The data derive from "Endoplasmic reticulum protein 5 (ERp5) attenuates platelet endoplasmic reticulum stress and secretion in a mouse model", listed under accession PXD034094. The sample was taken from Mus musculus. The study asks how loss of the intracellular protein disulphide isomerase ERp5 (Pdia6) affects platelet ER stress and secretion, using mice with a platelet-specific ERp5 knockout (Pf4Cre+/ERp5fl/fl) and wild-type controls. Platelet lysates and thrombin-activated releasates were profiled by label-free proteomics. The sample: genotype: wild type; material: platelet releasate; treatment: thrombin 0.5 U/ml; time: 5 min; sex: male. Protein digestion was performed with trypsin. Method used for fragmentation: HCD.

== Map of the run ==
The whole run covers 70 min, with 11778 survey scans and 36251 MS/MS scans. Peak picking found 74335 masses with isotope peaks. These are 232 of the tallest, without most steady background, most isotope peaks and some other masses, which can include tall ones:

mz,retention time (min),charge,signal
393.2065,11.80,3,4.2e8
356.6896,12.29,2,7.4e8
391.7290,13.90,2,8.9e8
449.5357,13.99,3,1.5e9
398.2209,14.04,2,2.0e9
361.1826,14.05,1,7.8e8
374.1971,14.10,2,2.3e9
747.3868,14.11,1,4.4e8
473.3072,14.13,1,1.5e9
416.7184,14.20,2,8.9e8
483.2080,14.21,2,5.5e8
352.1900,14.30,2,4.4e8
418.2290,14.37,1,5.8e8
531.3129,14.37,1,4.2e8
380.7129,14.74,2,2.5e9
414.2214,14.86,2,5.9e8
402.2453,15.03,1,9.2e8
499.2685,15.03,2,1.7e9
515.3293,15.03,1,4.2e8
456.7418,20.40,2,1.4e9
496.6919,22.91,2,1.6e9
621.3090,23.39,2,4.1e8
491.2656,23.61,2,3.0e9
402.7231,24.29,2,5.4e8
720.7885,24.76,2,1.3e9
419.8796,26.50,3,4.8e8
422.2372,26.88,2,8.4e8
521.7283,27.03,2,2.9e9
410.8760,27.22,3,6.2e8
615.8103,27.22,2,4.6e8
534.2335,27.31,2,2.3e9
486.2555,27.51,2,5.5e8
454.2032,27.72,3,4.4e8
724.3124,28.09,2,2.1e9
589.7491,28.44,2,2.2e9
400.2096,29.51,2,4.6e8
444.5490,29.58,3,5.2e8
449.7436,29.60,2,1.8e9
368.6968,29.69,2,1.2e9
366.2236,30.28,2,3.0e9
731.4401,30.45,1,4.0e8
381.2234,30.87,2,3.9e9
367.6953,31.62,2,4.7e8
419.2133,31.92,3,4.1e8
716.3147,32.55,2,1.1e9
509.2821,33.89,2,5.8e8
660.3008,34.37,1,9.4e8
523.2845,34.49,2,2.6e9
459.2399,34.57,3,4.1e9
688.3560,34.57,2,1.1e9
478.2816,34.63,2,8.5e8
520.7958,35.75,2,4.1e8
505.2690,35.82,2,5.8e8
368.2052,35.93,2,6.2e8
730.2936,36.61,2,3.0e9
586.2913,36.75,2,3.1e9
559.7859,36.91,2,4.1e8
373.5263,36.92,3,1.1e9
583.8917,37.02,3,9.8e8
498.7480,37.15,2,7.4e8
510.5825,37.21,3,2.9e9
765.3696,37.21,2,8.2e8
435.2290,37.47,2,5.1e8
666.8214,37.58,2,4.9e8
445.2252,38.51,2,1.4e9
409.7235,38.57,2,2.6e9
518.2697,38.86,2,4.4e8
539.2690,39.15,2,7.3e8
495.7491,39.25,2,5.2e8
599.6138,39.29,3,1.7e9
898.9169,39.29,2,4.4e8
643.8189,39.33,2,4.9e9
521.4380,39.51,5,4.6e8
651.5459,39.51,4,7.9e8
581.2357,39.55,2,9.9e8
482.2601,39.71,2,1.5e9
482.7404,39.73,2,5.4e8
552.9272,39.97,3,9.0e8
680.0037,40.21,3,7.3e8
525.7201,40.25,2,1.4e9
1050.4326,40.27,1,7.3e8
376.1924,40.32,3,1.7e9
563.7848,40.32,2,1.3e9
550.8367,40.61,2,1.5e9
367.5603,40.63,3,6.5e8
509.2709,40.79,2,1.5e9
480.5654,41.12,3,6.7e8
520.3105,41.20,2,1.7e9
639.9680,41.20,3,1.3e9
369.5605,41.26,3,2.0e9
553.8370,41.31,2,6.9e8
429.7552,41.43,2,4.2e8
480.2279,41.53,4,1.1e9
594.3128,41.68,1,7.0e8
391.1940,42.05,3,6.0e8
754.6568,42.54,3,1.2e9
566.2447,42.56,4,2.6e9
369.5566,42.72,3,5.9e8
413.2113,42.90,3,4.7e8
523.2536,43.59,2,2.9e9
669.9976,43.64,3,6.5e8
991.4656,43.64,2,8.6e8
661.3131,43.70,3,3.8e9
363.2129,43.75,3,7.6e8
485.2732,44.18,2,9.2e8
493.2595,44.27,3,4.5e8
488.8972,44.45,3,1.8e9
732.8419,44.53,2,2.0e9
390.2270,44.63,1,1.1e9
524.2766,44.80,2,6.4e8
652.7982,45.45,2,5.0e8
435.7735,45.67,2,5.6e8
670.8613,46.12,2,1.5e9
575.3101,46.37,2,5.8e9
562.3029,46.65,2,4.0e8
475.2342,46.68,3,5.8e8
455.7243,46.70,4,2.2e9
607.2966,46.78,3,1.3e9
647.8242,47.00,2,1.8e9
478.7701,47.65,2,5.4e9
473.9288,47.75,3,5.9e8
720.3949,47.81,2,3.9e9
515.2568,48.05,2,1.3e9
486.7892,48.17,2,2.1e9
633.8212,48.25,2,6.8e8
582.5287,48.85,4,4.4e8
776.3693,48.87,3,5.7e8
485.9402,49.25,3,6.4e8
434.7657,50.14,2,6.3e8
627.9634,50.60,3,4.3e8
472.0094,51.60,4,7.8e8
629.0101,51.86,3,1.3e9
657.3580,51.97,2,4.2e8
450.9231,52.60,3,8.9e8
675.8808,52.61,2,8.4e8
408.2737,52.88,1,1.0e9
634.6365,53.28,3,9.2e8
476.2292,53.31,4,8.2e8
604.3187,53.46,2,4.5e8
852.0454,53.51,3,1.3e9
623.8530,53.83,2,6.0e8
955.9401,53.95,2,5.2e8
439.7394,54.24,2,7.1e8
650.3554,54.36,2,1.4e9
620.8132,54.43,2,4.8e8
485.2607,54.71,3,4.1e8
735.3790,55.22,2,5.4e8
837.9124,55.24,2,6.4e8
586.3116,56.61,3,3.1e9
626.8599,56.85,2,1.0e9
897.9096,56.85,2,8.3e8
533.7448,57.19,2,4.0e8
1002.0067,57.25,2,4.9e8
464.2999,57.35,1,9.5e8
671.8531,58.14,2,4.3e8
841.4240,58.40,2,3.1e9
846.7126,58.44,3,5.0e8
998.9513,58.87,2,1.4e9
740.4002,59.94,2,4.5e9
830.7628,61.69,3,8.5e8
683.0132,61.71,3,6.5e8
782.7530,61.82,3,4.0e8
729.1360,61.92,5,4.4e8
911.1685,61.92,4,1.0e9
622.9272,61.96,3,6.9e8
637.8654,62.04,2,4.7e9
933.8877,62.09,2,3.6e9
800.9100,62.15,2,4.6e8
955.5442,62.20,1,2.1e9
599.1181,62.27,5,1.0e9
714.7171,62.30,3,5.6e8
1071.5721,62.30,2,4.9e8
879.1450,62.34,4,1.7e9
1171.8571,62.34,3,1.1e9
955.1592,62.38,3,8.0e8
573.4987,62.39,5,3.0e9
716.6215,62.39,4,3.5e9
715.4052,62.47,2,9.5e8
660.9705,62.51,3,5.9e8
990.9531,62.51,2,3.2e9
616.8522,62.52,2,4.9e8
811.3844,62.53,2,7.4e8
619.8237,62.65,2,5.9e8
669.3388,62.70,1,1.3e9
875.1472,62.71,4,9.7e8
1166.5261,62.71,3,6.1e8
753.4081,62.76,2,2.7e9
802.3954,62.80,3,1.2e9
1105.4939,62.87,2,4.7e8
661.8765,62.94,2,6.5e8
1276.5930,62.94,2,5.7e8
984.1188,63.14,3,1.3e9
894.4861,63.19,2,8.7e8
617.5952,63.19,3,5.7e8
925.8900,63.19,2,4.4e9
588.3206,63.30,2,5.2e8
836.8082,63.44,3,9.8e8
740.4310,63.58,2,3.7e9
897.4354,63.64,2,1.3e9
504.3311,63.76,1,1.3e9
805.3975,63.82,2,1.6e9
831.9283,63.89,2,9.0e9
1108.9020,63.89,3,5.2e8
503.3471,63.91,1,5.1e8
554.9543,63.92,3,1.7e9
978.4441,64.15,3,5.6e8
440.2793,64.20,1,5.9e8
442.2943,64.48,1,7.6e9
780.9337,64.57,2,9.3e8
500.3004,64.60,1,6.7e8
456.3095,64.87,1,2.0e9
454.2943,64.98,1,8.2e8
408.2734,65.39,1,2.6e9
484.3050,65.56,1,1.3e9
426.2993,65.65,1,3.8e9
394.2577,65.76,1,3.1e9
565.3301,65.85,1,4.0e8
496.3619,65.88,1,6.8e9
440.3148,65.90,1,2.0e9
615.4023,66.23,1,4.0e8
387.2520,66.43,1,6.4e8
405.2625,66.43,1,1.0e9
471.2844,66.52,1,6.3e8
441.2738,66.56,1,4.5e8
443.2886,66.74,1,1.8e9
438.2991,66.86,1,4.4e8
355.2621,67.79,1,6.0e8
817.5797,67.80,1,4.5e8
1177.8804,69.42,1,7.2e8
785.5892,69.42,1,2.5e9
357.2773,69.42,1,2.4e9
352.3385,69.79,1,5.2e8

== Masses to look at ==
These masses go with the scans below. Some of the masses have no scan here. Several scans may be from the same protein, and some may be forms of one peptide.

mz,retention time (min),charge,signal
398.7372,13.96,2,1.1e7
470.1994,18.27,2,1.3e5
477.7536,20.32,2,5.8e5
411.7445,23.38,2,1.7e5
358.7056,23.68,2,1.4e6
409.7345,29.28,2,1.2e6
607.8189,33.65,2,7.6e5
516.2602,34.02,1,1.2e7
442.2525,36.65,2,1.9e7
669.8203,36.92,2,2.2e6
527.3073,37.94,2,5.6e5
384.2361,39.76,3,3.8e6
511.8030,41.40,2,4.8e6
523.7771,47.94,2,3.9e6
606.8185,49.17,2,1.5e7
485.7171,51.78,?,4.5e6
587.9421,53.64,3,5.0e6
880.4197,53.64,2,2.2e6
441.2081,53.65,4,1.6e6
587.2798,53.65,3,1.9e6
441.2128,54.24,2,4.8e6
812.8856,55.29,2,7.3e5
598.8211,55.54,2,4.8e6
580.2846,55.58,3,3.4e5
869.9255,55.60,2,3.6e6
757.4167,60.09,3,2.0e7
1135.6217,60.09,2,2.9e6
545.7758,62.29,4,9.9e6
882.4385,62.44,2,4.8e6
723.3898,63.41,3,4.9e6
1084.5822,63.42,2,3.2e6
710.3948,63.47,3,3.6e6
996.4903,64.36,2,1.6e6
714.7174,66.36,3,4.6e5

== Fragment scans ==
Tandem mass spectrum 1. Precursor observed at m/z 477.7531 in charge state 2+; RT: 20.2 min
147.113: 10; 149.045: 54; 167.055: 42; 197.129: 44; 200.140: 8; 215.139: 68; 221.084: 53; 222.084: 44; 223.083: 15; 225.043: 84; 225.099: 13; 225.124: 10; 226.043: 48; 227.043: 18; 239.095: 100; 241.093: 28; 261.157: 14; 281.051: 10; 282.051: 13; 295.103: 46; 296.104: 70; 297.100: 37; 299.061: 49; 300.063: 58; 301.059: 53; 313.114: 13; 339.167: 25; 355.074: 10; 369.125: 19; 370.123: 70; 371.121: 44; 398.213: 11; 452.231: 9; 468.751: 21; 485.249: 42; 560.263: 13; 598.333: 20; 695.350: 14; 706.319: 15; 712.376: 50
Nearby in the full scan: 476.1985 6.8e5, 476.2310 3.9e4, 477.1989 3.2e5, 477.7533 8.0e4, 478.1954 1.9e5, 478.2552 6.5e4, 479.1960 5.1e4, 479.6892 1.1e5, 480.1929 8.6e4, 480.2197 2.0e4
What each peak is:
y1: 147.113
y2: 261.157
y3: 398.213
y4: 485.249
y5: 598.333
y6: 712.376
y6-NH3: 695.350
b2-H2O: 225.124
b3-H2O: 339.167
a2: 215.139
p-H2O^2: 468.751
Candidate sequences:
1. EINLSHNK	0.99
From: Osteomodulin (Omd, O35103)

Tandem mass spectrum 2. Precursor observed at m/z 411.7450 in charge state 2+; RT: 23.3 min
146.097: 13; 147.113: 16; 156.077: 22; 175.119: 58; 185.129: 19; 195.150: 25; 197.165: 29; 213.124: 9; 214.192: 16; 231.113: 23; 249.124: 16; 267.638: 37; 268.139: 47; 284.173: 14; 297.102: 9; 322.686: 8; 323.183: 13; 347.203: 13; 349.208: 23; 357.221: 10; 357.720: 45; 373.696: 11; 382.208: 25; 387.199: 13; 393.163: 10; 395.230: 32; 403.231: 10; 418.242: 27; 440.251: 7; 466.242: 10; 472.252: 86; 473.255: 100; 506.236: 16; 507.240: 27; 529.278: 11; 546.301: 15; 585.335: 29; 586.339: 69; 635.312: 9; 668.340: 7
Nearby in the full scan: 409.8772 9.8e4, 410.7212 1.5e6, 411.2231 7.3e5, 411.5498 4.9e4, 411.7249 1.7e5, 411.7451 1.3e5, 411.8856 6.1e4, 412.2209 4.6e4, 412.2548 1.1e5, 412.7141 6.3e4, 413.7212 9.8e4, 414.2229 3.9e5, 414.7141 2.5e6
What each peak is:
y1: 147.113
y2: 284.173
y6^2: 349.208
b2: 213.124
b4: 440.251
a2: 185.129
p-NH3^2: 403.231
Candidate sequences:
1. [+26.0157]-VSQVVHK	0.40
2. anything else	0.60
From: Serine (or cysteine) peptidase inhibitor, clade A, member 3K (Serpina3k, A0A0R4J0I1) (or a close relative), if the peptide is right

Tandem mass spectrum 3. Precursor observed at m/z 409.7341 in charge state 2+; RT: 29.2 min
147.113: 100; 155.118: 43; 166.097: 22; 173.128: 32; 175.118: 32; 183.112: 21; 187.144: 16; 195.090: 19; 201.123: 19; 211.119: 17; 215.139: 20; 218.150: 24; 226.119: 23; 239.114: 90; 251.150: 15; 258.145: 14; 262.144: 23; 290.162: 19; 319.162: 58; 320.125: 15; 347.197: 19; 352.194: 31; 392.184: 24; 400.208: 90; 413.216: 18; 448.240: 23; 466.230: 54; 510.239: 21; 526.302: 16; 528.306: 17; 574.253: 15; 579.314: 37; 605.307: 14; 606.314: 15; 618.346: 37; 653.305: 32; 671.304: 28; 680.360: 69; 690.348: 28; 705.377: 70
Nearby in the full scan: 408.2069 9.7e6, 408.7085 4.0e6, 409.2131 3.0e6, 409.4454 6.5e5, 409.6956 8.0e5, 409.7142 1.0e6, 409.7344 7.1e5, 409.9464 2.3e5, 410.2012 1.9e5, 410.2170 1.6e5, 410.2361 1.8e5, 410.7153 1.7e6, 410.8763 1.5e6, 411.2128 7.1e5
What each peak is:
y1: 147.113
y2: 218.150
y4: 448.240
y6: 618.346
y7: 705.377
b2: 201.123
b3: 258.145
b2-H2O: 183.112
a2: 173.128
Candidate sequences:
1. LSGITEAK	0.99
From: Serine (or cysteine) peptidase inhibitor, clade A, member 3K (Serpina3k, A0A0R4J0I1)

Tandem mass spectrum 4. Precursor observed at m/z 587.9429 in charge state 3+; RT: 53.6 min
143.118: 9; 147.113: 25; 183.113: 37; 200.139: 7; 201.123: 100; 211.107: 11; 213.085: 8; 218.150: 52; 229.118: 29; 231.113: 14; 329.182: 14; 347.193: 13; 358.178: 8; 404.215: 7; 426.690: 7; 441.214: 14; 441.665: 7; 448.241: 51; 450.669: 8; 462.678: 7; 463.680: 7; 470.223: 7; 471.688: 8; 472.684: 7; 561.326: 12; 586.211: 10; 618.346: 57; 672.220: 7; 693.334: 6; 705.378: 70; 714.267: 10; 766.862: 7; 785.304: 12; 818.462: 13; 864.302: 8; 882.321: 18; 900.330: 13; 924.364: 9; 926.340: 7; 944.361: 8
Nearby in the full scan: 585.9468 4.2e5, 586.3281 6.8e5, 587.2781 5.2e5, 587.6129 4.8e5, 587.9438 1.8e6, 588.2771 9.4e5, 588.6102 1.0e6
Relative to scan 3, this peptide measures about 943.35 Da heavier. Shared peaks include that scan's y1, y2, y4, y6 and y7.
What each peak is:
y1: 147.113
y2: 218.150
y3: 347.193
y4: 448.241
y5: 561.326
y6: 618.346
y7: 705.378
y8: 818.462
b2: 229.118
b8: 944.361
y2-H2O: 200.139
y3-H2O: 329.182
b2-H2O: 211.107
b3-H2O: 358.178
b8-H2O: 926.340
a2: 201.123
Candidate sequences:
1. EVFTEQADLSGITEAK with an aluminium ion in place of three protons (+23.958 Da) (unlocalised)	0.90
From: Serine (or cysteine) peptidase inhibitor, clade A, member 3K (Serpina3k, A0A0R4J0I1)

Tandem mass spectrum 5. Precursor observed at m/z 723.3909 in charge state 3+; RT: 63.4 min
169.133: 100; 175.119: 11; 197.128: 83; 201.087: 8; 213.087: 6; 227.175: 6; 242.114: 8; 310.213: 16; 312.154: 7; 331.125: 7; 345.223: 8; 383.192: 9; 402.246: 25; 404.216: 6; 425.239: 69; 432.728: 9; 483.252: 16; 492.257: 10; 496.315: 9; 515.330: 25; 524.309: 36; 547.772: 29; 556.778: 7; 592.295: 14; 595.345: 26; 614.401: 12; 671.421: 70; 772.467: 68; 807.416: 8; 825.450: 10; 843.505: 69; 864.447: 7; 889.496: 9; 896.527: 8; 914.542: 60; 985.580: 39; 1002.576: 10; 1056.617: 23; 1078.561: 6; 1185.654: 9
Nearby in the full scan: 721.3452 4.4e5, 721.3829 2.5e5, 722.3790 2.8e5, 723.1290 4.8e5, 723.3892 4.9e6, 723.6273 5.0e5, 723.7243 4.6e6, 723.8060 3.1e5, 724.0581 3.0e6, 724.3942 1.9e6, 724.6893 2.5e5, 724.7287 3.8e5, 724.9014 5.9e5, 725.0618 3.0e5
What each peak is:
y1: 175.119
y3: 345.223
y4: 402.246
y5: 515.330
y6: 614.401
y7: 671.421
y8: 772.467
y9: 843.505
y10: 914.542
y11: 985.580
y12: 1056.617
y13: 1185.654
b2: 197.128
b3: 310.213
b4: 425.239
b5: 524.309
b6: 595.345
y10-H2O: 896.527
b9-H2O: 864.447
a2: 169.133
a5: 496.315
int. AE: 201.087
Candidate sequences:
1. [+26.0157]-AVLDVAETGTEAAAATGVIGGIR	0.85
2. anything else	0.15
From: Serine (or cysteine) peptidase inhibitor, clade A, member 3K (Serpina3k, A0A0R4J0I1)

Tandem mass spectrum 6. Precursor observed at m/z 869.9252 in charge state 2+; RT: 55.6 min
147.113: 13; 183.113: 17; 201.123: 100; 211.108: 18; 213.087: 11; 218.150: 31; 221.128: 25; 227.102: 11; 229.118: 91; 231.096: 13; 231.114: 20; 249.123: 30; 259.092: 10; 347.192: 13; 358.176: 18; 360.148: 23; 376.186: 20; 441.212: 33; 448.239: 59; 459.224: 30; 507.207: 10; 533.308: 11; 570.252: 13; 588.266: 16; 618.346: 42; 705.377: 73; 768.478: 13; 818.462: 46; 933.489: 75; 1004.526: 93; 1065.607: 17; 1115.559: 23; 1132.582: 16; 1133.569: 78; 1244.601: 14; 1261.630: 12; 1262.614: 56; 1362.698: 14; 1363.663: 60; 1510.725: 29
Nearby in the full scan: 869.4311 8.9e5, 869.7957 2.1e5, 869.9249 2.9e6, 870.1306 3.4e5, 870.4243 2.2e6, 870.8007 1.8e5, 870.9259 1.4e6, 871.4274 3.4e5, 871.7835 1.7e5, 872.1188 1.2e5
Compared with scan 4, this peptide measures about 22.97 Da lighter. The peaks in common include that scan's b2, y1, y2, y3, y4, y6, y7 and y8.
What each peak is:
y1: 147.113
y2: 218.150
y3: 347.192
y4: 448.239
y6: 618.346
y7: 705.377
y8: 818.462
y9: 933.489
y10: 1004.526
y11: 1133.569
y12: 1262.614
y13: 1363.663
y14: 1510.725
b2: 229.118
b3: 376.186
y11-H2O: 1115.559
y12-H2O: 1244.601
b2-H2O: 211.108
b3-H2O: 358.176
b4-H2O: 459.224
b5-H2O: 588.266
a2: 201.123
int. TE-H2O: 213.087
int. FT-CO: 221.128
int. TE: 231.096
int. FT-H2O: 231.114
int. FT: 249.123
int. EQ[+0.9840]: 259.092
int. FTEQ[+0.9840]: 507.207
Candidate sequences:
1. EVFTEQ[+0.9840]ADLSGITEAK	0.99
From: Serine (or cysteine) peptidase inhibitor, clade A, member 3K (Serpina3k, A0A0R4J0I1)

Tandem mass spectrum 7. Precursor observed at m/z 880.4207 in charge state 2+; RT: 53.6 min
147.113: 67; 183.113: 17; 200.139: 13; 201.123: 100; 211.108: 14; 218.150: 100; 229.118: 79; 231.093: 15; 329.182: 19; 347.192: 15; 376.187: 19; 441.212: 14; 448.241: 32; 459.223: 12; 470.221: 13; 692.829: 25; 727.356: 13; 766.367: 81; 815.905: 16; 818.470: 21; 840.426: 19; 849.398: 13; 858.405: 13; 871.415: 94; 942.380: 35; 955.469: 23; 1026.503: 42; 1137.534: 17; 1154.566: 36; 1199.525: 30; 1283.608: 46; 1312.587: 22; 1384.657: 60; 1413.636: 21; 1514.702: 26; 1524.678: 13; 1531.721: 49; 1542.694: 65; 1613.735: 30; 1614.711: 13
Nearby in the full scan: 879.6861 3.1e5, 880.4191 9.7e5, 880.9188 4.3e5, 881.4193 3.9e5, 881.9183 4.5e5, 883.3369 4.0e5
Relative to scan 4, this peptide measures about 1.98 Da lighter. Shared peaks include that scan's b2, y1, y2, y3 and y4. Moved by the same mass: scan 4's b8 to 942.380.
What each peak is:
y1: 147.113
y2: 218.150
y3: 347.192
y4: 448.241
y9: 955.469
y10: 1026.503
y11: 1154.566
y12: 1283.608
y13: 1384.657
y13^2: 692.829
y14: 1531.721
y14^2: 766.367
y15^2: 815.905
b2: 229.118
b3: 376.187
b8: 942.380
b11: 1199.525
b14: 1542.694
b15: 1613.735
y2-H2O: 200.139
y3-H2O: 329.182
y11-NH3: 1137.534
y14-NH3: 1514.702
b2-H2O: 211.108
b4-H2O: 459.223
b14-H2O: 1524.678
a2: 201.123
p-H2O^2: 871.415
Candidate sequences:
1. EVFTEQADLSGITEAK plus a sodium ion in place of a proton (+21.982 Da), site not determined	0.90
From: Serine (or cysteine) peptidase inhibitor, clade A, member 3K (Serpina3k, A0A0R4J0I1)

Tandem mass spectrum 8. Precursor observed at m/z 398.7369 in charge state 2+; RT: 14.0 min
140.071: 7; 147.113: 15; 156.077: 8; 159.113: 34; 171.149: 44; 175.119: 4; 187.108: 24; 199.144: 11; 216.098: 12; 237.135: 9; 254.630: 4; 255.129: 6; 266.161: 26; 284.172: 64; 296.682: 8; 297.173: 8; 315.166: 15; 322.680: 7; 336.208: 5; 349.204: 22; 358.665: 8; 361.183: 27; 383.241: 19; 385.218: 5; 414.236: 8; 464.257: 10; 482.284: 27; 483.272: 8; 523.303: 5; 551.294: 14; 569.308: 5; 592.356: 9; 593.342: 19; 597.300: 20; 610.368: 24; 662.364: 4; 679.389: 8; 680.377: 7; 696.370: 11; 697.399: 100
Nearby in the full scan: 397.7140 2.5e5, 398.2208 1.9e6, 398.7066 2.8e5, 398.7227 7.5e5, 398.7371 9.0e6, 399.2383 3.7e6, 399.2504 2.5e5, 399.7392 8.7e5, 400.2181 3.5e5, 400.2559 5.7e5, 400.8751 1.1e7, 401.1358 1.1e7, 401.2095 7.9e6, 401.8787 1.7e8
What each peak is:
y1: 147.113
y2: 284.172
y3: 383.241
y5: 610.368
y6: 697.399
y6^2: 349.204
b2: 187.108
b3: 315.166
b4: 414.236
y2-H2O: 266.161
y5-NH3: 593.342
y5-NH3^2: 297.173
y6-H2O: 679.389
y6-NH3: 680.377
a2: 159.113
int. VV-CO: 171.149
int. VV: 199.144
int. SQ: 216.098
int. VH: 237.135
Candidate sequences:
1. VSQVVHK	0.99
From: Serine (or cysteine) peptidase inhibitor, clade A, member 3K (Serpina3k, A0A0R4J0I1) (or a close relative)

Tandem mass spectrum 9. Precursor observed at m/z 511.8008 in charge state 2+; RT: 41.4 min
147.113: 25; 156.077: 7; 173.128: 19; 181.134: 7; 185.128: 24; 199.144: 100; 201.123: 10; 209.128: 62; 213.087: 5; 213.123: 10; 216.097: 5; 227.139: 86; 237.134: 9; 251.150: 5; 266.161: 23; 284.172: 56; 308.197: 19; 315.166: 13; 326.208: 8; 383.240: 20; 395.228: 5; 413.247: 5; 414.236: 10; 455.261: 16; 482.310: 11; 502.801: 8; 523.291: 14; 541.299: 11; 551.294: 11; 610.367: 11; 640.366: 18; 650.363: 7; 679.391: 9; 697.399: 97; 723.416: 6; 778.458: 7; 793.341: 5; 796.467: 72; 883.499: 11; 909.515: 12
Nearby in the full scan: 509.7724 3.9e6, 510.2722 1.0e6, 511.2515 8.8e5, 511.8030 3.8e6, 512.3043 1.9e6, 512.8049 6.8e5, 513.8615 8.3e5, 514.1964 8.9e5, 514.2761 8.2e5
Against scan 8, this peptide measures about 226.13 Da heavier. The peaks in common include that scan's y1, y2, y3, y5 and y6. Moved by the same mass: scan 8's b3 to 541.299 (b5 here), b4 to 640.366 (b6 here).
What each peak is:
y1: 147.113
y2: 284.172
y3: 383.240
y4: 482.310
y5: 610.367
y6: 697.399
y7: 796.467
y8: 883.499
b2: 227.139
b3: 326.208
b5: 541.299
b6: 640.366
y2-H2O: 266.161
y6-H2O: 679.391
y7-H2O: 778.458
b2-H2O: 209.128
b3-H2O: 308.197
b4-H2O: 395.228
b5-H2O: 523.291
a2: 199.144
p-H2O^2: 502.801
int. SQ: 216.097
int. VH: 237.134
int. VSQ: 315.166
int. VSQV: 414.236
Candidate sequences:
1. [+26.0157]-LSVSQVVHK	0.65
2. anything else	0.35
From: Serine (or cysteine) peptidase inhibitor, clade A, member 3K (Serpina3k, A0A0R4J0I1) (or a close relative), if the peptide is right

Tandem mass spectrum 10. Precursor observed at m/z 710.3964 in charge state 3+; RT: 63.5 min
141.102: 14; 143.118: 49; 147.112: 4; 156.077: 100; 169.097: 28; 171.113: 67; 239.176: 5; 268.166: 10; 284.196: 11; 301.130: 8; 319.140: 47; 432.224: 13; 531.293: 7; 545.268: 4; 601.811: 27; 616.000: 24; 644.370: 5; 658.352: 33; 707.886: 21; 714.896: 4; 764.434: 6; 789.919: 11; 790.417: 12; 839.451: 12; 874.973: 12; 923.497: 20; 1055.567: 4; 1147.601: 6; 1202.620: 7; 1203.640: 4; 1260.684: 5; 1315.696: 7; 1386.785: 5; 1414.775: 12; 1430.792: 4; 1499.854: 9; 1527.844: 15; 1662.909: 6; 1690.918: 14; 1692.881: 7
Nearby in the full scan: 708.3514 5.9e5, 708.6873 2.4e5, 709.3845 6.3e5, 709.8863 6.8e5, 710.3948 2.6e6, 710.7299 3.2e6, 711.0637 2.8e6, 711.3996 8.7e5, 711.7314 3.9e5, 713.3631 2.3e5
What each peak is:
y1: 156.077
y2: 319.140
y3: 432.224
y4: 531.293
y12^2: 789.919
y13^2: 839.451
y14^2: 874.973
y15^2: 923.497
y15^3: 616.000
b2: 171.113
b3: 284.196
y2-H2O: 301.130
a2: 143.118
int. PA-CO: 141.102
int. PA: 169.097
int. PAV: 268.166
y12^2 iso1: 790.417
Candidate sequences:
1. AVLPAVC[+57.0215]FNRPFLIVIYH	0.99
From: Serine (or cysteine) peptidase inhibitor, clade A, member 3K (Serpina3k, A0A0R4J0I1)

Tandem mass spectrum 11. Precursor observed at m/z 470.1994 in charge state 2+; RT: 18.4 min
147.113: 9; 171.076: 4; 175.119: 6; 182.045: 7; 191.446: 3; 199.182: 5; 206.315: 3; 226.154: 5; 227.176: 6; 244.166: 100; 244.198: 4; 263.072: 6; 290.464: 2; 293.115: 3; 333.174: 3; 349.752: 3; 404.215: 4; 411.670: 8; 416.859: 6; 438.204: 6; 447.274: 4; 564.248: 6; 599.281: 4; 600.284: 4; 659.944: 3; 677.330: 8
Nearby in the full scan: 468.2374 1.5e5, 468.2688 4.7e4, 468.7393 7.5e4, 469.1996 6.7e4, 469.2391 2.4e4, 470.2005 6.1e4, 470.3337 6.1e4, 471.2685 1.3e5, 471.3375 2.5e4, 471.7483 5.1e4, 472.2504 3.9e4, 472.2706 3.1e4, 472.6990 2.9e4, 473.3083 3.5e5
What each peak is:
y1: 147.113
y3: 333.174
y4: 404.215
y5: 564.248
y6: 677.330
b2: 263.072
p-CH4SO^2: 438.204
Candidate sequences:
1. DM[+15.9949]IC[+57.0215]AGEK	0.99
From: Mannan-binding lectin serine protease 1 (Masp1, P98064)

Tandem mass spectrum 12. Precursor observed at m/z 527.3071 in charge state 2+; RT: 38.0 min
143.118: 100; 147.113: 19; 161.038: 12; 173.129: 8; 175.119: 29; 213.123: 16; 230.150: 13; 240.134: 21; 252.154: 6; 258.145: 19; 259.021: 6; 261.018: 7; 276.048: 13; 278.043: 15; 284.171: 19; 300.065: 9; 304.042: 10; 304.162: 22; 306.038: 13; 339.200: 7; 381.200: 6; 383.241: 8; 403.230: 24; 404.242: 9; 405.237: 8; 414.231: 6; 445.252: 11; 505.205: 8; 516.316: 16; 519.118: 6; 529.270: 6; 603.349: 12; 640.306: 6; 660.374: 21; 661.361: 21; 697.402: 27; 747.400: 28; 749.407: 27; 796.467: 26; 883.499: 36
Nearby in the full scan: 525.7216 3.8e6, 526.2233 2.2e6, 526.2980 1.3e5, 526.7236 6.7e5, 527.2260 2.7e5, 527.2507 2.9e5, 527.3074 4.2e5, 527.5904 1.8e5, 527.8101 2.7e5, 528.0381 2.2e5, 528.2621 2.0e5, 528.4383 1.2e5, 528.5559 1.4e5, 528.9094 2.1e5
Compared with scan 8, the neutral mass is about 257.14 Da heavier. The peaks in common include that scan's y1, y2, y3 and y6.
What each peak is:
y1: 147.113
y2: 284.171
y3: 383.241
y6: 697.402
y7: 796.467
y8: 883.499
b2: 258.145
b2-H2O: 240.134
b3-H2O: 339.200
b8-H2O^2: 445.252
a1: 143.118
a2: 230.150
int. VSQV: 414.231
Candidate sequences:
1. [+57.0215]-LSVSQVVHK	0.80
2. anything else	0.20
From: Serine (or cysteine) peptidase inhibitor, clade A, member 3K (Serpina3k, A0A0R4J0I1) (or a close relative), if the peptide is right

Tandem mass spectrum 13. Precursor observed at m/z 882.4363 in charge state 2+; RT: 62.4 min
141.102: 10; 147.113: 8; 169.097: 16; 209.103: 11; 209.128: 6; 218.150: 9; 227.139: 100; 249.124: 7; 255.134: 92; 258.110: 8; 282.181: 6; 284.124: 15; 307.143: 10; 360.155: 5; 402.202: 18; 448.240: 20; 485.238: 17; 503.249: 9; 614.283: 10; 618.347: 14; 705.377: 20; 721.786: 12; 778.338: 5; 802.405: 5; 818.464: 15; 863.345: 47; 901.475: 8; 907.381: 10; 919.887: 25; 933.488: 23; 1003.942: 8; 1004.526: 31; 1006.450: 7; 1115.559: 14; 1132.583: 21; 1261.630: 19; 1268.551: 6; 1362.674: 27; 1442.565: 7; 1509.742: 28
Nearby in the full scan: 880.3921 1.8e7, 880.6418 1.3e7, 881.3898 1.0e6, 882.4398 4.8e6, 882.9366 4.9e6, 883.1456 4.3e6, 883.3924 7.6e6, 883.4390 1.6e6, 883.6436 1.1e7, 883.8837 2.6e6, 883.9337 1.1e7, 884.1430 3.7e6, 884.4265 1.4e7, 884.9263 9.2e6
Compared with scan 4, the neutral mass is about 2.05 Da heavier. Recurring here: that scan's y1, y2, y4, y6, y7 and y8.
What each peak is:
y1: 147.113
y2: 218.150
y4: 448.240
y6: 618.347
y7: 705.377
y8: 818.464
y9: 933.488
y10: 1004.526
y11: 1132.583
y12: 1261.630
y13: 1362.674
y14: 1509.742
b2: 255.134
b3: 402.202
b4: 503.249
y11-NH3: 1115.559
b4-H2O: 485.238
b5-H2O: 614.283
a2: 227.139
int. FT: 249.124
int. EQ: 258.110
Candidate sequences:
1. [+26.0157]-EVFTEQADLSGITEAK	0.90
From: Serine (or cysteine) peptidase inhibitor, clade A, member 3K (Serpina3k, A0A0R4J0I1)

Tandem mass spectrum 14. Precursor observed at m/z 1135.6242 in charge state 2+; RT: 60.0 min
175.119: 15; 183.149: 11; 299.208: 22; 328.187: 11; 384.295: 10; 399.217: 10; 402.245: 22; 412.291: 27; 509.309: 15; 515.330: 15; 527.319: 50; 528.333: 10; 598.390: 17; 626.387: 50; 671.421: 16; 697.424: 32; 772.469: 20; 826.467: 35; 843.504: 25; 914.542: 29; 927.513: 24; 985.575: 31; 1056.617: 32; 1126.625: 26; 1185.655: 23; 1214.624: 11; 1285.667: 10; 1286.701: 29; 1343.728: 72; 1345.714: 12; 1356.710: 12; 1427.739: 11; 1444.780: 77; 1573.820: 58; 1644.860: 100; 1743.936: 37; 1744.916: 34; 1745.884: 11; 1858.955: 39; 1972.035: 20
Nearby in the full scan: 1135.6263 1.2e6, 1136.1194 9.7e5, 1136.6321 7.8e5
Relative to scan 5, this peptide measures about 102.08 Da heavier. The peaks in common include that scan's y5, y7, y8, y9, y10, y11, y12 and y13. Shifted by that mass: scan 5's b2 to 299.208 (b3 here), b3 to 412.291 (b4 here), b4 to 527.319 (b5 here), b5 to 626.387 (b6 here), b6 to 697.424 (b7 here).
What each peak is:
y1: 175.119
y4: 402.245
y5: 515.330
y7: 671.421
y8: 772.469
y9: 843.504
y10: 914.542
y11: 985.575
y12: 1056.617
y13: 1185.655
y14: 1286.701
y15: 1343.728
y16: 1444.780
y17: 1573.820
y18: 1644.860
y19: 1743.936
y20: 1858.955
y21: 1972.035
b3: 299.208
b4: 412.291
b5: 527.319
b6: 626.387
b7: 697.424
b8: 826.467
b9: 927.513
b12: 1214.624
b13: 1285.667
b14: 1356.710
b15: 1427.739
b5-H2O: 509.309
a4: 384.295
a6: 598.390
p-H2O^2: 1126.625
int. VLD: 328.187
Candidate sequences:
1. KAVLDVAETGTEAAAATGVIGGIR	0.99
From: Serine (or cysteine) peptidase inhibitor, clade A, member 3K (Serpina3k, A0A0R4J0I1)

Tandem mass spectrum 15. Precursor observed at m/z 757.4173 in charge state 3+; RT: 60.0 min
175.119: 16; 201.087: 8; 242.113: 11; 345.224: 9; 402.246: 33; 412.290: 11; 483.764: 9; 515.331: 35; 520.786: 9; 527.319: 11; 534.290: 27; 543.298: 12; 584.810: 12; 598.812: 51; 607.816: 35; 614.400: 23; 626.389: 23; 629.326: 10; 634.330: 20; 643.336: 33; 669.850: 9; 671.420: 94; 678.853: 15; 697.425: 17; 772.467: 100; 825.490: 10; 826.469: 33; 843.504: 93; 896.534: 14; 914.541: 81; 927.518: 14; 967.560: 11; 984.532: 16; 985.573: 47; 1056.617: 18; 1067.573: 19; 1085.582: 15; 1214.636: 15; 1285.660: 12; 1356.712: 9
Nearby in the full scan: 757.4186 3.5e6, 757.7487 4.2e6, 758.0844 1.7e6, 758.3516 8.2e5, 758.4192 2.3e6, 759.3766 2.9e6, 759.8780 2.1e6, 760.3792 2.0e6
The same neutral mass as scan 14, in a different charge state and at about the same time. Shared peaks include scan 14's y4, y5, y7, y8, y9, y10, y11 and y12.
What each peak is:
y1: 175.119
y3: 345.224
y4: 402.246
y5: 515.331
y6: 614.400
y7: 671.420
y8: 772.467
y9: 843.504
y10: 914.541
y11: 985.573
y12: 1056.617
b4: 412.290
b5: 527.319
b6: 626.389
b7: 697.425
b8: 826.469
b9: 927.518
b10: 984.532
b11: 1085.582
b11^2: 543.298
b12: 1214.636
b12^2: 607.816
b13: 1285.660
b13^2: 643.336
b14: 1356.712
b14^2: 678.853
y9-H2O: 825.490
y10-H2O: 896.534
y11-H2O: 967.560
b10-H2O^2: 483.764
b11-H2O: 1067.573
b11-H2O^2: 534.290
b12-H2O^2: 598.812
b13-H2O^2: 634.330
b14-H2O^2: 669.850
int. AE: 201.087
Candidate sequences:
1. KAVLDVAETGTEAAAATGVIGGIR	0.99
From: Serine (or cysteine) peptidase inhibitor, clade A, member 3K (Serpina3k, A0A0R4J0I1)

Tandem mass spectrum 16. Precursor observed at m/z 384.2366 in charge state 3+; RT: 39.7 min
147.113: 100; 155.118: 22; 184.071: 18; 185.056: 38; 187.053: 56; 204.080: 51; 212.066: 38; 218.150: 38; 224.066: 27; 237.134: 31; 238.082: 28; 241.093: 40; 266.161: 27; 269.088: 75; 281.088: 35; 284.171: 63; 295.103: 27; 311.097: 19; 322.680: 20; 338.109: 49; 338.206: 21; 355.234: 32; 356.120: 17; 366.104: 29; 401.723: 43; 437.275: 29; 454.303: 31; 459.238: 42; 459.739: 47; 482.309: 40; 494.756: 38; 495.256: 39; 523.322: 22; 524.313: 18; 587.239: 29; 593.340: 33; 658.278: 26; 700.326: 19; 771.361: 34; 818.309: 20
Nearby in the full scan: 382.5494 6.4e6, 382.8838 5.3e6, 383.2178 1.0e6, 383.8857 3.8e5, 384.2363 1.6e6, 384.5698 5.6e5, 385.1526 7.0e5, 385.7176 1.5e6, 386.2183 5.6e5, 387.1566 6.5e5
What each peak is:
y1: 147.113
y2: 284.171
y4: 482.309
b1: 155.118
b3: 355.234
b4: 454.303
y2-H2O: 266.161
y5-NH3: 593.340
b3-NH3: 338.206
b4-NH3: 437.275
b5-H2O: 523.322
b5-NH3: 524.313
Candidate sequences:
1. [+26.0157]-KLSVSQVVHK	0.90
From: Serine (or cysteine) peptidase inhibitor, clade A, member 3K (Serpina3k, A0A0R4J0I1)

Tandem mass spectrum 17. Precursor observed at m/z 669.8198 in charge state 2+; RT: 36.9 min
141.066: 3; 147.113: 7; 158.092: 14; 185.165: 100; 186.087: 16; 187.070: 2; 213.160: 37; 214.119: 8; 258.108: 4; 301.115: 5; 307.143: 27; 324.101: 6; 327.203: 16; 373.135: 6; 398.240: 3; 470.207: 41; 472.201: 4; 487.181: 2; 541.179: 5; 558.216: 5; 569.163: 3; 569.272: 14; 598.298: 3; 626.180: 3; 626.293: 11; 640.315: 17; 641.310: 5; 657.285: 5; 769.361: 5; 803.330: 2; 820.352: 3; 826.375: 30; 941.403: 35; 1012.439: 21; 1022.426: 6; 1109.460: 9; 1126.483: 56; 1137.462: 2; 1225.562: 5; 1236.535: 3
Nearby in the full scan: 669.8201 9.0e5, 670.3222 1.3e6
What each peak is:
y1: 147.113
y2: 307.143
y3: 470.207
y4: 569.272
y5: 640.315
y6: 769.361
y7: 826.375
y8: 941.403
y9: 1012.439
y10: 1126.483
y11: 1225.562
b2: 213.160
b3: 327.203
b4: 398.240
y10-NH3: 1109.460
a2: 185.165
int. NA-CO: 158.092
int. NA: 186.087
int. AD: 187.070
int. VN: 214.119
int. GEA: 258.108
int. NAD: 301.115
int. YC[+57.0215]: 324.101
int. ADGE: 373.135
Candidate sequences:
1. LVNADGEAVYC[+57.0215]K	0.99
From: Catalase (Cat, P24270)

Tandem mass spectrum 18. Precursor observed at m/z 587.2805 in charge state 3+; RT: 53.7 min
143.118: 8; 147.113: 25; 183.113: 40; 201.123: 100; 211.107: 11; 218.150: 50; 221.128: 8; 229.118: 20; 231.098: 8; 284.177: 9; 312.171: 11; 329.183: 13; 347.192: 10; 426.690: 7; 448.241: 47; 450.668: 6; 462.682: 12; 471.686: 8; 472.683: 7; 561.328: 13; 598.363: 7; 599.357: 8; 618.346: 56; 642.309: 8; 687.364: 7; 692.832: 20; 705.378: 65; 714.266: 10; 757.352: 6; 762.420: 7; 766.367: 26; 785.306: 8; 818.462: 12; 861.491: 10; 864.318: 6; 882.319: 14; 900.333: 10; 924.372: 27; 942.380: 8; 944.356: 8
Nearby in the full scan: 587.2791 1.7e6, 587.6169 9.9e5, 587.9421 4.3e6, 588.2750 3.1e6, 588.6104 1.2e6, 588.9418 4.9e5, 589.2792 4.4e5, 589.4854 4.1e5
The same neutral mass as scan 7, in a different charge state and at about the same time. The peaks in common include scan 7's b2, b8, y1, y2, y3, y4, y13^2 and y14^2.
What each peak is:
y1: 147.113
y2: 218.150
y3: 347.192
y4: 448.241
y5: 561.328
y6: 618.346
y7: 705.378
y8: 818.462
y12^2: 642.309
y13^2: 692.832
y14^2: 766.367
b2: 229.118
b8: 942.380
y3-H2O: 329.183
y7-H2O: 687.364
b2-H2O: 211.107
b8-H2O: 924.372
a2: 201.123
int. TE: 231.098
Candidate sequences:
1. EVFTEQADLSGITEAK and a sodium ion in place of a proton (+21.982 Da), position not fixed by the fragments	0.90
From: Serine (or cysteine) peptidase inhibitor, clade A, member 3K (Serpina3k, A0A0R4J0I1)

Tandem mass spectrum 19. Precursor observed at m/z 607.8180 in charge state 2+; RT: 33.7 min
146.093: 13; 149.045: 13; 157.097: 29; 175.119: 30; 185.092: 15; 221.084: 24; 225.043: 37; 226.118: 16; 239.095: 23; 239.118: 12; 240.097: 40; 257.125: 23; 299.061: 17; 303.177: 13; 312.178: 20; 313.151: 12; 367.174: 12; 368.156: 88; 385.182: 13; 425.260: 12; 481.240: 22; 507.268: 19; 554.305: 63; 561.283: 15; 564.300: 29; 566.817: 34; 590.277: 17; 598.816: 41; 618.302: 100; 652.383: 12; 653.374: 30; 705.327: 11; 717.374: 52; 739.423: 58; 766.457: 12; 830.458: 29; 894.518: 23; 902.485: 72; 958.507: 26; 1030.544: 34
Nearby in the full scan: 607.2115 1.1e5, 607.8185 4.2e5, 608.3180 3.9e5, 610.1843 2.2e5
What each peak is:
y1: 175.119
y5: 561.283
y6: 618.302
y7: 717.374
y8: 830.458
y9: 958.507
b2: 257.125
b3: 385.182
y6-CH4SO: 554.305
y7-CH4SO: 653.374
y8-CH4SO: 766.457
y9-CH4SO: 894.518
b2-H2O: 239.118
b2-NH3: 240.097
b3-H2O: 367.174
b3-NH3: 368.156
b4-NH3: 481.240
p-H2O^2: 598.816
int. VG: 157.097
int. GPA: 226.118
Candidate sequences:
1. QQQLVGPAM[+15.9949]AR	0.70
2. anything else	0.30
From: EMILIN-1 (Emilin1, Q99K41), if the peptide is right

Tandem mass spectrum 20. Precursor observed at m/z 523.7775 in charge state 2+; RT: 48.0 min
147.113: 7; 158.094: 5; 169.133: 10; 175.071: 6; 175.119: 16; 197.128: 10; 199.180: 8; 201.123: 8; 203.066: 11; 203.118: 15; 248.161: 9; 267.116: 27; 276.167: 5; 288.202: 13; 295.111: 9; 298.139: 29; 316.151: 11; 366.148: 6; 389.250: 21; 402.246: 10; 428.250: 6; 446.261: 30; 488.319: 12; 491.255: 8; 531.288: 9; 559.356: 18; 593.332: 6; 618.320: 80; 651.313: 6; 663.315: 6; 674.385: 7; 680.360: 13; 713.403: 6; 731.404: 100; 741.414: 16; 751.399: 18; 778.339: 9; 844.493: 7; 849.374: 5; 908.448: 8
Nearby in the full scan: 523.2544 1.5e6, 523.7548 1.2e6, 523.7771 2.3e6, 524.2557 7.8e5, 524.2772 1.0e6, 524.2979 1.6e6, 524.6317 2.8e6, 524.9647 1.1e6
What each peak is:
y1: 175.119
y3: 402.246
y4: 531.288
y5: 618.320
y6: 731.404
y7: 844.493
b2: 203.066
b3: 316.151
y1-NH3: 158.094
b3-H2O: 298.139
a2: 175.071
int. SI: 201.123
Candidate sequences:
1. DSIISEINR	0.99
From: EMILIN-1 (Emilin1, Q99K41)
Further peaks fit a co-eluting peptide: M[+15.9949]FASFPTTK (2+, m/z 523.25): y1 147.113, y2 248.161, b2 295.111, b3 366.148, y4 446.261, y5 593.332, y6 680.360, y7 751.399

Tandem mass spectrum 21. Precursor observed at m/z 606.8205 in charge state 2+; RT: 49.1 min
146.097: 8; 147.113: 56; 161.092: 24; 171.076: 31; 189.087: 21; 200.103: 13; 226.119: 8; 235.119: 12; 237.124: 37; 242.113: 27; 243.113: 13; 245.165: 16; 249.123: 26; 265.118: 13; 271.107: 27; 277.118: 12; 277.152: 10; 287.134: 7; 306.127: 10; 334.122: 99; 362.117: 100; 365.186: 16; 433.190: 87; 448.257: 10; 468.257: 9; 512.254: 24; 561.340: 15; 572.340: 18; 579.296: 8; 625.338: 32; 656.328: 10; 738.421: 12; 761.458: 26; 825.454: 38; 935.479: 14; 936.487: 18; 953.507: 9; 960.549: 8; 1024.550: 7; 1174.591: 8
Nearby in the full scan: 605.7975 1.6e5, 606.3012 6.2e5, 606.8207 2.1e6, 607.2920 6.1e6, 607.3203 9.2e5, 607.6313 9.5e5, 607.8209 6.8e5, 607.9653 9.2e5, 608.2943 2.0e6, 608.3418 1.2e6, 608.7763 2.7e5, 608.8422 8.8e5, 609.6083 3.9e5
What each peak is:
y1: 147.113
y3: 365.186
y4: 512.254
y5: 625.338
y6: 738.421
y7: 825.454
y8: 953.507
y9: 1024.550
b2: 189.087
y4-CH4SO: 448.257
y5-CH4SO: 561.340
y7-CH4SO: 761.458
y8-NH3: 936.487
y8-H2O^2: 468.257
y9-CH4SO: 960.549
b2-H2O: 171.076
b3-H2O: 242.113
a2: 161.092
int. SAQ: 287.134
Candidate sequences:
1. TSAQSILFM[+15.9949]AK	0.99
From: Serine (or cysteine) peptidase inhibitor, clade A, member 3K (Serpina3k, A0A0R4J0I1)

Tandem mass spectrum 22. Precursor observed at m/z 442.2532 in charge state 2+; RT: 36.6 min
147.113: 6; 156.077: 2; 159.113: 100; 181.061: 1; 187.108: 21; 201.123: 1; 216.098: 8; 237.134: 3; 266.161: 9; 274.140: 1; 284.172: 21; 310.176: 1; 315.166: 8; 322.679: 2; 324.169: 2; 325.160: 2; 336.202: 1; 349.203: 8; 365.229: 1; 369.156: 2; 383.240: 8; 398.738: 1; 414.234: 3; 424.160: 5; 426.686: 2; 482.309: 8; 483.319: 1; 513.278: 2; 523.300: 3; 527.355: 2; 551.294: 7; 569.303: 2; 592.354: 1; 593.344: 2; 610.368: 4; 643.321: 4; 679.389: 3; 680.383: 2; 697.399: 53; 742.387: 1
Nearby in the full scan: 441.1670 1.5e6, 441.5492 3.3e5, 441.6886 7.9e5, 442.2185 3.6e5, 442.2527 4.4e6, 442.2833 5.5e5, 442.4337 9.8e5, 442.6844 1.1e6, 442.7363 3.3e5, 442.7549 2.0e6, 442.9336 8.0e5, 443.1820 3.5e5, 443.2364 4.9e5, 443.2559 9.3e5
Relative to scan 8, the neutral mass is about 87.03 Da heavier. Recurring here: scan 8's y1, y2, y3, y5, y6 and y6^2. Shifted by that mass: scan 8's b2 to 274.140 (b3 here).
What each peak is:
y1: 147.113
y2: 284.172
y3: 383.240
y4: 482.309
y5: 610.368
y6: 697.399
y6^2: 349.203
y7^2: 398.738
b2: 187.108
b3: 274.140
y2-H2O: 266.161
y3-H2O: 365.229
y5-NH3: 593.344
y6-H2O: 679.389
a2: 159.113
int. SQ: 216.098
int. VH: 237.134
int. VSQ: 315.166
int. VVH: 336.202
int. VSQV: 414.234
Candidate sequences:
1. SVSQVVHK	0.99
From: Serine (or cysteine) peptidase inhibitor, clade A, member 3K (Serpina3k, A0A0R4J0I1) (or a close relative)

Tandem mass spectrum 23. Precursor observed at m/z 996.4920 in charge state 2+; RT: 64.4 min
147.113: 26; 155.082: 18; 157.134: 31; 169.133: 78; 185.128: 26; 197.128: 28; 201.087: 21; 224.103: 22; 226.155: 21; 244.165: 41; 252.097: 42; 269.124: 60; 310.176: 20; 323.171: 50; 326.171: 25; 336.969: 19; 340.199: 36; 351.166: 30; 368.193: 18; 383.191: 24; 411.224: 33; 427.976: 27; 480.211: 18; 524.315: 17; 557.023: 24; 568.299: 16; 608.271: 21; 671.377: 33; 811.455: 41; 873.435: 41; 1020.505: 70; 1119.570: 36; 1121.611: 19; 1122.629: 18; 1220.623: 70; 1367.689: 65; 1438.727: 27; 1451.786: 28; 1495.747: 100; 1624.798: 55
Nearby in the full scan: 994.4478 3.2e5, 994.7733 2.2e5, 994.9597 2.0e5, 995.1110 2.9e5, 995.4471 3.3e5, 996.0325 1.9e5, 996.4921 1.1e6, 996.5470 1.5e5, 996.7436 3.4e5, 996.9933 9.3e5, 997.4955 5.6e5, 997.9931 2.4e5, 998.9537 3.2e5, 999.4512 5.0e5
What each peak is:
y1: 147.113
y2: 310.176
y3: 411.224
y5: 671.377
y7: 873.435
y8: 1020.505
y9: 1119.570
y10: 1220.623
y11: 1367.689
y12: 1438.727
y13: 1495.747
y14: 1624.798
b3: 269.124
b4: 368.193
b3-NH3: 252.097
b4-NH3: 351.166
b5-NH3: 480.211
b7-NH3: 608.271
a4: 340.199
int. GP: 155.082
int. PV-CO: 169.133
int. PV: 197.128
int. PVE: 326.171
int. GPVE: 383.191
Candidate sequences:
1. NGPVEGAFTVFSDFLTYK	0.99
From: Cathepsin B (Ctsb, P10605)

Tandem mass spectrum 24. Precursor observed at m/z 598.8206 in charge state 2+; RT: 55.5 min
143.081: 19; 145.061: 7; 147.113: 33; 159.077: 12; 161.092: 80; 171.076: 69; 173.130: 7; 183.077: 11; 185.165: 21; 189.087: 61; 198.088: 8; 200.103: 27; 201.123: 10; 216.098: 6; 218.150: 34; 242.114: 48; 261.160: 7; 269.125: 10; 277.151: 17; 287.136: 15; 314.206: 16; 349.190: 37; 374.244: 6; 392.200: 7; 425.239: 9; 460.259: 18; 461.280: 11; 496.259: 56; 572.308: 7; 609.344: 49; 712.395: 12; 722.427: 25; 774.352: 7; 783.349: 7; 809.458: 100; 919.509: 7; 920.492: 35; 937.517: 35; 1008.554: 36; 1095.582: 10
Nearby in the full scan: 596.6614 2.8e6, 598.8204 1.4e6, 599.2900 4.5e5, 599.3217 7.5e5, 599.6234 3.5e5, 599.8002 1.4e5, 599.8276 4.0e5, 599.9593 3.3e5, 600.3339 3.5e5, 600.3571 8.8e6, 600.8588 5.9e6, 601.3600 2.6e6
Against scan 21, the neutral mass is about 16.00 Da lighter. The peaks in common include that scan's b2 and y1. Shifted by that mass: that scan's y3 to 349.190, y4 to 496.259, y5 to 609.344, y6 to 722.427, y7 to 809.458.
What each peak is:
y1: 147.113
y2: 218.150
y3: 349.190
y4: 496.259
y5: 609.344
y6: 722.427
y7: 809.458
y8: 937.517
y9: 1008.554
y10: 1095.582
b2: 189.087
y2-NH3: 201.123
y8-H2O: 919.509
y8-NH3: 920.492
y8-H2O^2: 460.259
b2-H2O: 171.076
b3-H2O: 242.114
a2: 161.092
int. SA: 159.077
int. QS-H2O: 198.088
int. AQ: 200.103
int. QS: 216.098
int. LF: 261.160
int. SAQ-H2O: 269.125
int. SAQ: 287.136
int. SIL: 314.206
int. ILF: 374.244
int. LFM: 392.200
Candidate sequences:
1. TSAQSILFMAK	0.99
From: Serine (or cysteine) peptidase inhibitor, clade A, member 3K (Serpina3k, A0A0R4J0I1)

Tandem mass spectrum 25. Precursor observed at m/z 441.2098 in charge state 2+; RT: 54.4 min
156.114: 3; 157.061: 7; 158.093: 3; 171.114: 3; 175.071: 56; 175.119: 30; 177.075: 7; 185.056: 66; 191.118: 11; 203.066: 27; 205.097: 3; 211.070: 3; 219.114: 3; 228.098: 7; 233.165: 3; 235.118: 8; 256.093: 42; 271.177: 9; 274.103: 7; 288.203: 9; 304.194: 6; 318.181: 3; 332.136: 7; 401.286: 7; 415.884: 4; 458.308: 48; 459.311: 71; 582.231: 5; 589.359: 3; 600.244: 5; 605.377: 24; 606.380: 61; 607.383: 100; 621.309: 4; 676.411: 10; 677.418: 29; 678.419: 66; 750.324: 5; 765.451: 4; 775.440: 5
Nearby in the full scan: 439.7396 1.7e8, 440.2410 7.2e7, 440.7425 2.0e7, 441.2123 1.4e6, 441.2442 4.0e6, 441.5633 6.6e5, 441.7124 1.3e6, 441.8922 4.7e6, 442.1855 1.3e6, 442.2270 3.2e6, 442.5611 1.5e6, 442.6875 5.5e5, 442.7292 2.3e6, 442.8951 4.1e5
What each peak is: none made
Candidate sequences: no confident match
Seems to contain ions of: DSAFGLLR (2+, m/z 439.74): y1 175.119, b2 203.066, b3 274.103, y2 288.203, y3 401.286, y4 458.308, y5 605.377, y6 676.411

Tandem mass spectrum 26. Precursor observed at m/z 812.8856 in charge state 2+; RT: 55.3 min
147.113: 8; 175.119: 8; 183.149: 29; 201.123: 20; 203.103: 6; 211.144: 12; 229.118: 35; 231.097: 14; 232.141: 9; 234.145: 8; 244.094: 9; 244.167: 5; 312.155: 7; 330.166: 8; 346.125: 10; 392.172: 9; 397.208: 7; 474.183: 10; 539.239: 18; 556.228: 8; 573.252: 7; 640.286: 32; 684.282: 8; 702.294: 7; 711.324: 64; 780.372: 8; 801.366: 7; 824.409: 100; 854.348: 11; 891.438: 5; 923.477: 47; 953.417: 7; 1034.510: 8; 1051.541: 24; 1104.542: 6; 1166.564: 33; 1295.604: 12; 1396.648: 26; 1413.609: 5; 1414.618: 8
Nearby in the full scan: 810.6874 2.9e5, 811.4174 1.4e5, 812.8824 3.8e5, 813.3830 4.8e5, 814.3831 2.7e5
What each peak is:
y1: 175.119
y2: 232.141
y3: 392.172
y4: 539.239
y5: 640.286
y6: 711.324
y7: 824.409
y8: 923.477
y9: 1051.541
y10: 1166.564
y11: 1295.604
y12: 1396.648
b2: 229.118
b3: 330.166
b6: 702.294
b7: 801.366
y9-NH3: 1034.510
b3-H2O: 312.155
b5-H2O: 556.228
b6-H2O: 684.282
a2: 201.123
int. ET-CO: 203.103
int. ET: 231.097
int. DQ: 244.094
int. TED: 346.125
int. TEDQ: 474.183
Candidate sequences:
1. VETEDQVLATFC[+57.0215]GR	0.99
From: Mannan-binding lectin serine protease 1 (Masp1, P98064)

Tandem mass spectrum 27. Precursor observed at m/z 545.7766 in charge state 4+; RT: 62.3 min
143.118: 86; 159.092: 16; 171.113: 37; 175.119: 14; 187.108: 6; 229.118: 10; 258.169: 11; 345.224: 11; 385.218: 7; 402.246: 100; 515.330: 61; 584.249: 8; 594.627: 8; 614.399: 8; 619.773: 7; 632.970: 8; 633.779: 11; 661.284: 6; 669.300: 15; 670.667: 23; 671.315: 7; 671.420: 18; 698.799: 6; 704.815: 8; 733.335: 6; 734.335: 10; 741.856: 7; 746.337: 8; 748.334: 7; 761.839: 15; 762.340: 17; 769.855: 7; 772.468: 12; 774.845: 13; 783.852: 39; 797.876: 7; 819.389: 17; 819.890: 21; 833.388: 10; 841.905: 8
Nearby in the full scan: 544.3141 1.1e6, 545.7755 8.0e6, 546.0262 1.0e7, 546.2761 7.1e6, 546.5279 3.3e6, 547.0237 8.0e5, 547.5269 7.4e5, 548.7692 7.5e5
What each peak is:
y1: 175.119
y3: 345.224
y4: 402.246
y5: 515.330
y5^2: 258.169
y6: 614.399
y7: 671.420
y8: 772.468
y18^2: 841.905
b2: 171.113
y4-NH3: 385.218
y17-NH3^2: 797.876
y18-NH3^2: 833.388
a2: 143.118
int. LD: 229.118
Candidate sequences:
1. AVLDVAETGTEAAAATGVIGGIR, carrying a calcium ion in place of two protons (+37.947 Da) at an undetermined site	0.40
2. anything else	0.60
From: Serine (or cysteine) peptidase inhibitor, clade A, member 3K (Serpina3k, A0A0R4J0I1), if the peptide is right

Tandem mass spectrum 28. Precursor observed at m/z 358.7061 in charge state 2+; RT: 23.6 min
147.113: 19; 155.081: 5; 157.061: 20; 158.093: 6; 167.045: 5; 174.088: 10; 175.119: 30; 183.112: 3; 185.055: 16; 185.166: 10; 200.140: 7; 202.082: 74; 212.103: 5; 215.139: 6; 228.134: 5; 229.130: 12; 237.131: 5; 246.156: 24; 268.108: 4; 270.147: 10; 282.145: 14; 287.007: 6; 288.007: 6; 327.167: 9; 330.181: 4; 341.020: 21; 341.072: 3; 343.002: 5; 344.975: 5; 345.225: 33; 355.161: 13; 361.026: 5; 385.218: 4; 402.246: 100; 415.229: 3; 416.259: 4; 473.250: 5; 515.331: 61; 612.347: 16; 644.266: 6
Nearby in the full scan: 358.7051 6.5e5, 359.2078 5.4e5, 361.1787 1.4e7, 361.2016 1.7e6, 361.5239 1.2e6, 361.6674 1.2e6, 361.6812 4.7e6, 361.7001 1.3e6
What each peak is:
y1: 175.119
y2: 246.156
y3: 345.225
y4: 402.246
y5: 515.331
b2: 202.082
y1-NH3: 158.093
y2-NH3: 229.130
y4-NH3: 385.218
y6-NH3: 612.347
b2-NH3: 185.055
b4-NH3: 355.161
a2: 174.088
int. NL-CO: 200.140
int. NL: 228.134
Candidate sequences:
1. SNLGVAR	0.99
From: EMILIN-1 (Emilin1, Q99K41)

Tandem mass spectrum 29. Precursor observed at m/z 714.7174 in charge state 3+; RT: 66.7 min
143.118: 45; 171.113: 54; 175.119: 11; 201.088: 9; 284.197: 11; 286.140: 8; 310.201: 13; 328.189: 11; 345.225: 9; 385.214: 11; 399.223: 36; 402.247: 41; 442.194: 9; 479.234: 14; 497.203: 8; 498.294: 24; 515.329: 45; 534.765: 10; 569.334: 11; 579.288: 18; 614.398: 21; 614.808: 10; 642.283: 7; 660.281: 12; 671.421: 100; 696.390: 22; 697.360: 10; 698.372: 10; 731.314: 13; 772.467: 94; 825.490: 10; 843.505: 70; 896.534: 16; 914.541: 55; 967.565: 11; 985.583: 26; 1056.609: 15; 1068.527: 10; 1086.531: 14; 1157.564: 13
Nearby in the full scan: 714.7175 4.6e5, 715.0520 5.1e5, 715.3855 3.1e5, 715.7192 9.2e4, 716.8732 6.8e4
Compared with scan 5, the neutral mass is about 26.02 Da lighter. Shared peaks include that scan's y5, y6, y7, y8, y9, y10, y11 and y12. Moved by the same mass: that scan's b2 to 171.113, b3 to 284.197, b4 to 399.223, b5 to 498.294, b6 to 569.334.
What each peak is:
y1: 175.119
y3: 345.225
y4: 402.247
y5: 515.329
y6: 614.398
y7: 671.421
y8: 772.467
y9: 843.505
y10: 914.541
y11: 985.583
y12: 1056.609
b2: 171.113
b3: 284.197
b4: 399.223
b5: 498.294
b6: 569.334
b7: 698.372
b11: 1086.531
b12: 1157.564
y9-H2O: 825.490
y10-H2O: 896.534
y11-H2O: 967.565
b11-H2O: 1068.527
a2: 143.118
int. AE: 201.088
int. DVA: 286.140
int. VLD: 328.189
Candidate sequences:
1. AVLDVAETGTEAAAATGVIGGIR	0.99
From: Serine (or cysteine) peptidase inhibitor, clade A, member 3K (Serpina3k, A0A0R4J0I1)

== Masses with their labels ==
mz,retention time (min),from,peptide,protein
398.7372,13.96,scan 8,VSQVVHK,Serpina3k (or a close relative)
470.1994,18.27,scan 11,DM[+15.9949]IC[+57.0215]AGEK,Masp1
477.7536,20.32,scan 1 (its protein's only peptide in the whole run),EINLSHNK,Omd (rests on one peptide)
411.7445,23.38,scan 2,[+26.0157]-VSQVVHK (only a guess),"Serpina3k (or a close relative), if the peptide is right"
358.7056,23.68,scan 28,SNLGVAR,Emilin1
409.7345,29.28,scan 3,LSGITEAK,Serpina3k
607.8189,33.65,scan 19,QQQLVGPAM[+15.9949]AR (uncertain),"Emilin1, if the peptide is right"
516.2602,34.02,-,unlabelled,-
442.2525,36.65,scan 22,SVSQVVHK,Serpina3k (or a close relative)
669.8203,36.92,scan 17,LVNADGEAVYC[+57.0215]K,Cat
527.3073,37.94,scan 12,[+57.0215]-LSVSQVVHK (uncertain),"Serpina3k (or a close relative), if the peptide is right"
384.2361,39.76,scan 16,[+26.0157]-KLSVSQVVHK,Serpina3k
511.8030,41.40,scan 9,[+26.0157]-LSVSQVVHK (uncertain),"Serpina3k (or a close relative), if the peptide is right"
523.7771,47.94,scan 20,DSIISEINR,Emilin1
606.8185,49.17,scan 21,TSAQSILFM[+15.9949]AK,Serpina3k
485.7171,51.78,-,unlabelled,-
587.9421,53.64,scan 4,EVFTEQADLSGITEAK + an aluminium ion in place of three protons (+23.958 Da) (site open),Serpina3k
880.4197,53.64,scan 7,EVFTEQADLSGITEAK with a sodium ion in place of a proton (+21.982 Da); the site is not settled,Serpina3k
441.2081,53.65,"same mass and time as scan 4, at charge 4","EVFTEQADLSGITEAK, carrying an aluminium ion in place of three protons (+23.958 Da) at an undetermined site",Serpina3k
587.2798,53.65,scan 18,EVFTEQADLSGITEAK + a sodium ion in place of a proton (+21.982 Da) (site open),Serpina3k
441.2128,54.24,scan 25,unlabelled,-
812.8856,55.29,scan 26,VETEDQVLATFC[+57.0215]GR,Masp1
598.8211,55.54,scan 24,TSAQSILFMAK,Serpina3k
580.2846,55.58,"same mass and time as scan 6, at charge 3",EVFTEQ[+0.9840]ADLSGITEAK,Serpina3k
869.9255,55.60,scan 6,EVFTEQ[+0.9840]ADLSGITEAK,Serpina3k
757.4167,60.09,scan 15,KAVLDVAETGTEAAAATGVIGGIR,Serpina3k
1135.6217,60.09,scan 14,KAVLDVAETGTEAAAATGVIGGIR,Serpina3k
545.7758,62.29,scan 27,AVLDVAETGTEAAAATGVIGGIR with a calcium ion in place of two protons (+37.947 Da); the site is not settled (only a guess),"Serpina3k, if the peptide is right"
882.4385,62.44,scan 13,[+26.0157]-EVFTEQADLSGITEAK,Serpina3k
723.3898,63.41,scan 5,[+26.0157]-AVLDVAETGTEAAAATGVIGGIR,Serpina3k
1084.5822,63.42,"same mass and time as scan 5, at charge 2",[+26.0157]-AVLDVAETGTEAAAATGVIGGIR,Serpina3k
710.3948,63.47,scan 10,AVLPAVC[+57.0215]FNRPFLIVIYH,Serpina3k
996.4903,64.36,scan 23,NGPVEGAFTVFSDFLTYK,Ctsb
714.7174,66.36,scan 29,AVLDVAETGTEAAAATGVIGGIR,Serpina3k

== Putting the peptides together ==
- Scans 3, 4, 5, 6, 7, 8, 10, 13, 14, 15, 16, 18, 21, 22, 24 and 29: 9 peptides of Serine (or cysteine) peptidase inhibitor, clade A, member 3K (Serpina3k, A0A0R4J0I1). These scans cover residues 335-383 and 385-413 of its 418 residues. 2 of the peptides could also come from a close relative. Scans 2, 9, 12 and 27 may belong here too.
- Scans 11 and 26: 2 peptides of Mannan-binding lectin serine protease 1 (Masp1, P98064). These scans cover residues 85-98 and 633-640 of its 704 residues.
- Scans 20 and 28: 2 peptides of EMILIN-1 (Emilin1, Q99K41). These scans cover residues 684-692 and 937-943 of its 1017 residues. Scan 19 may belong here too.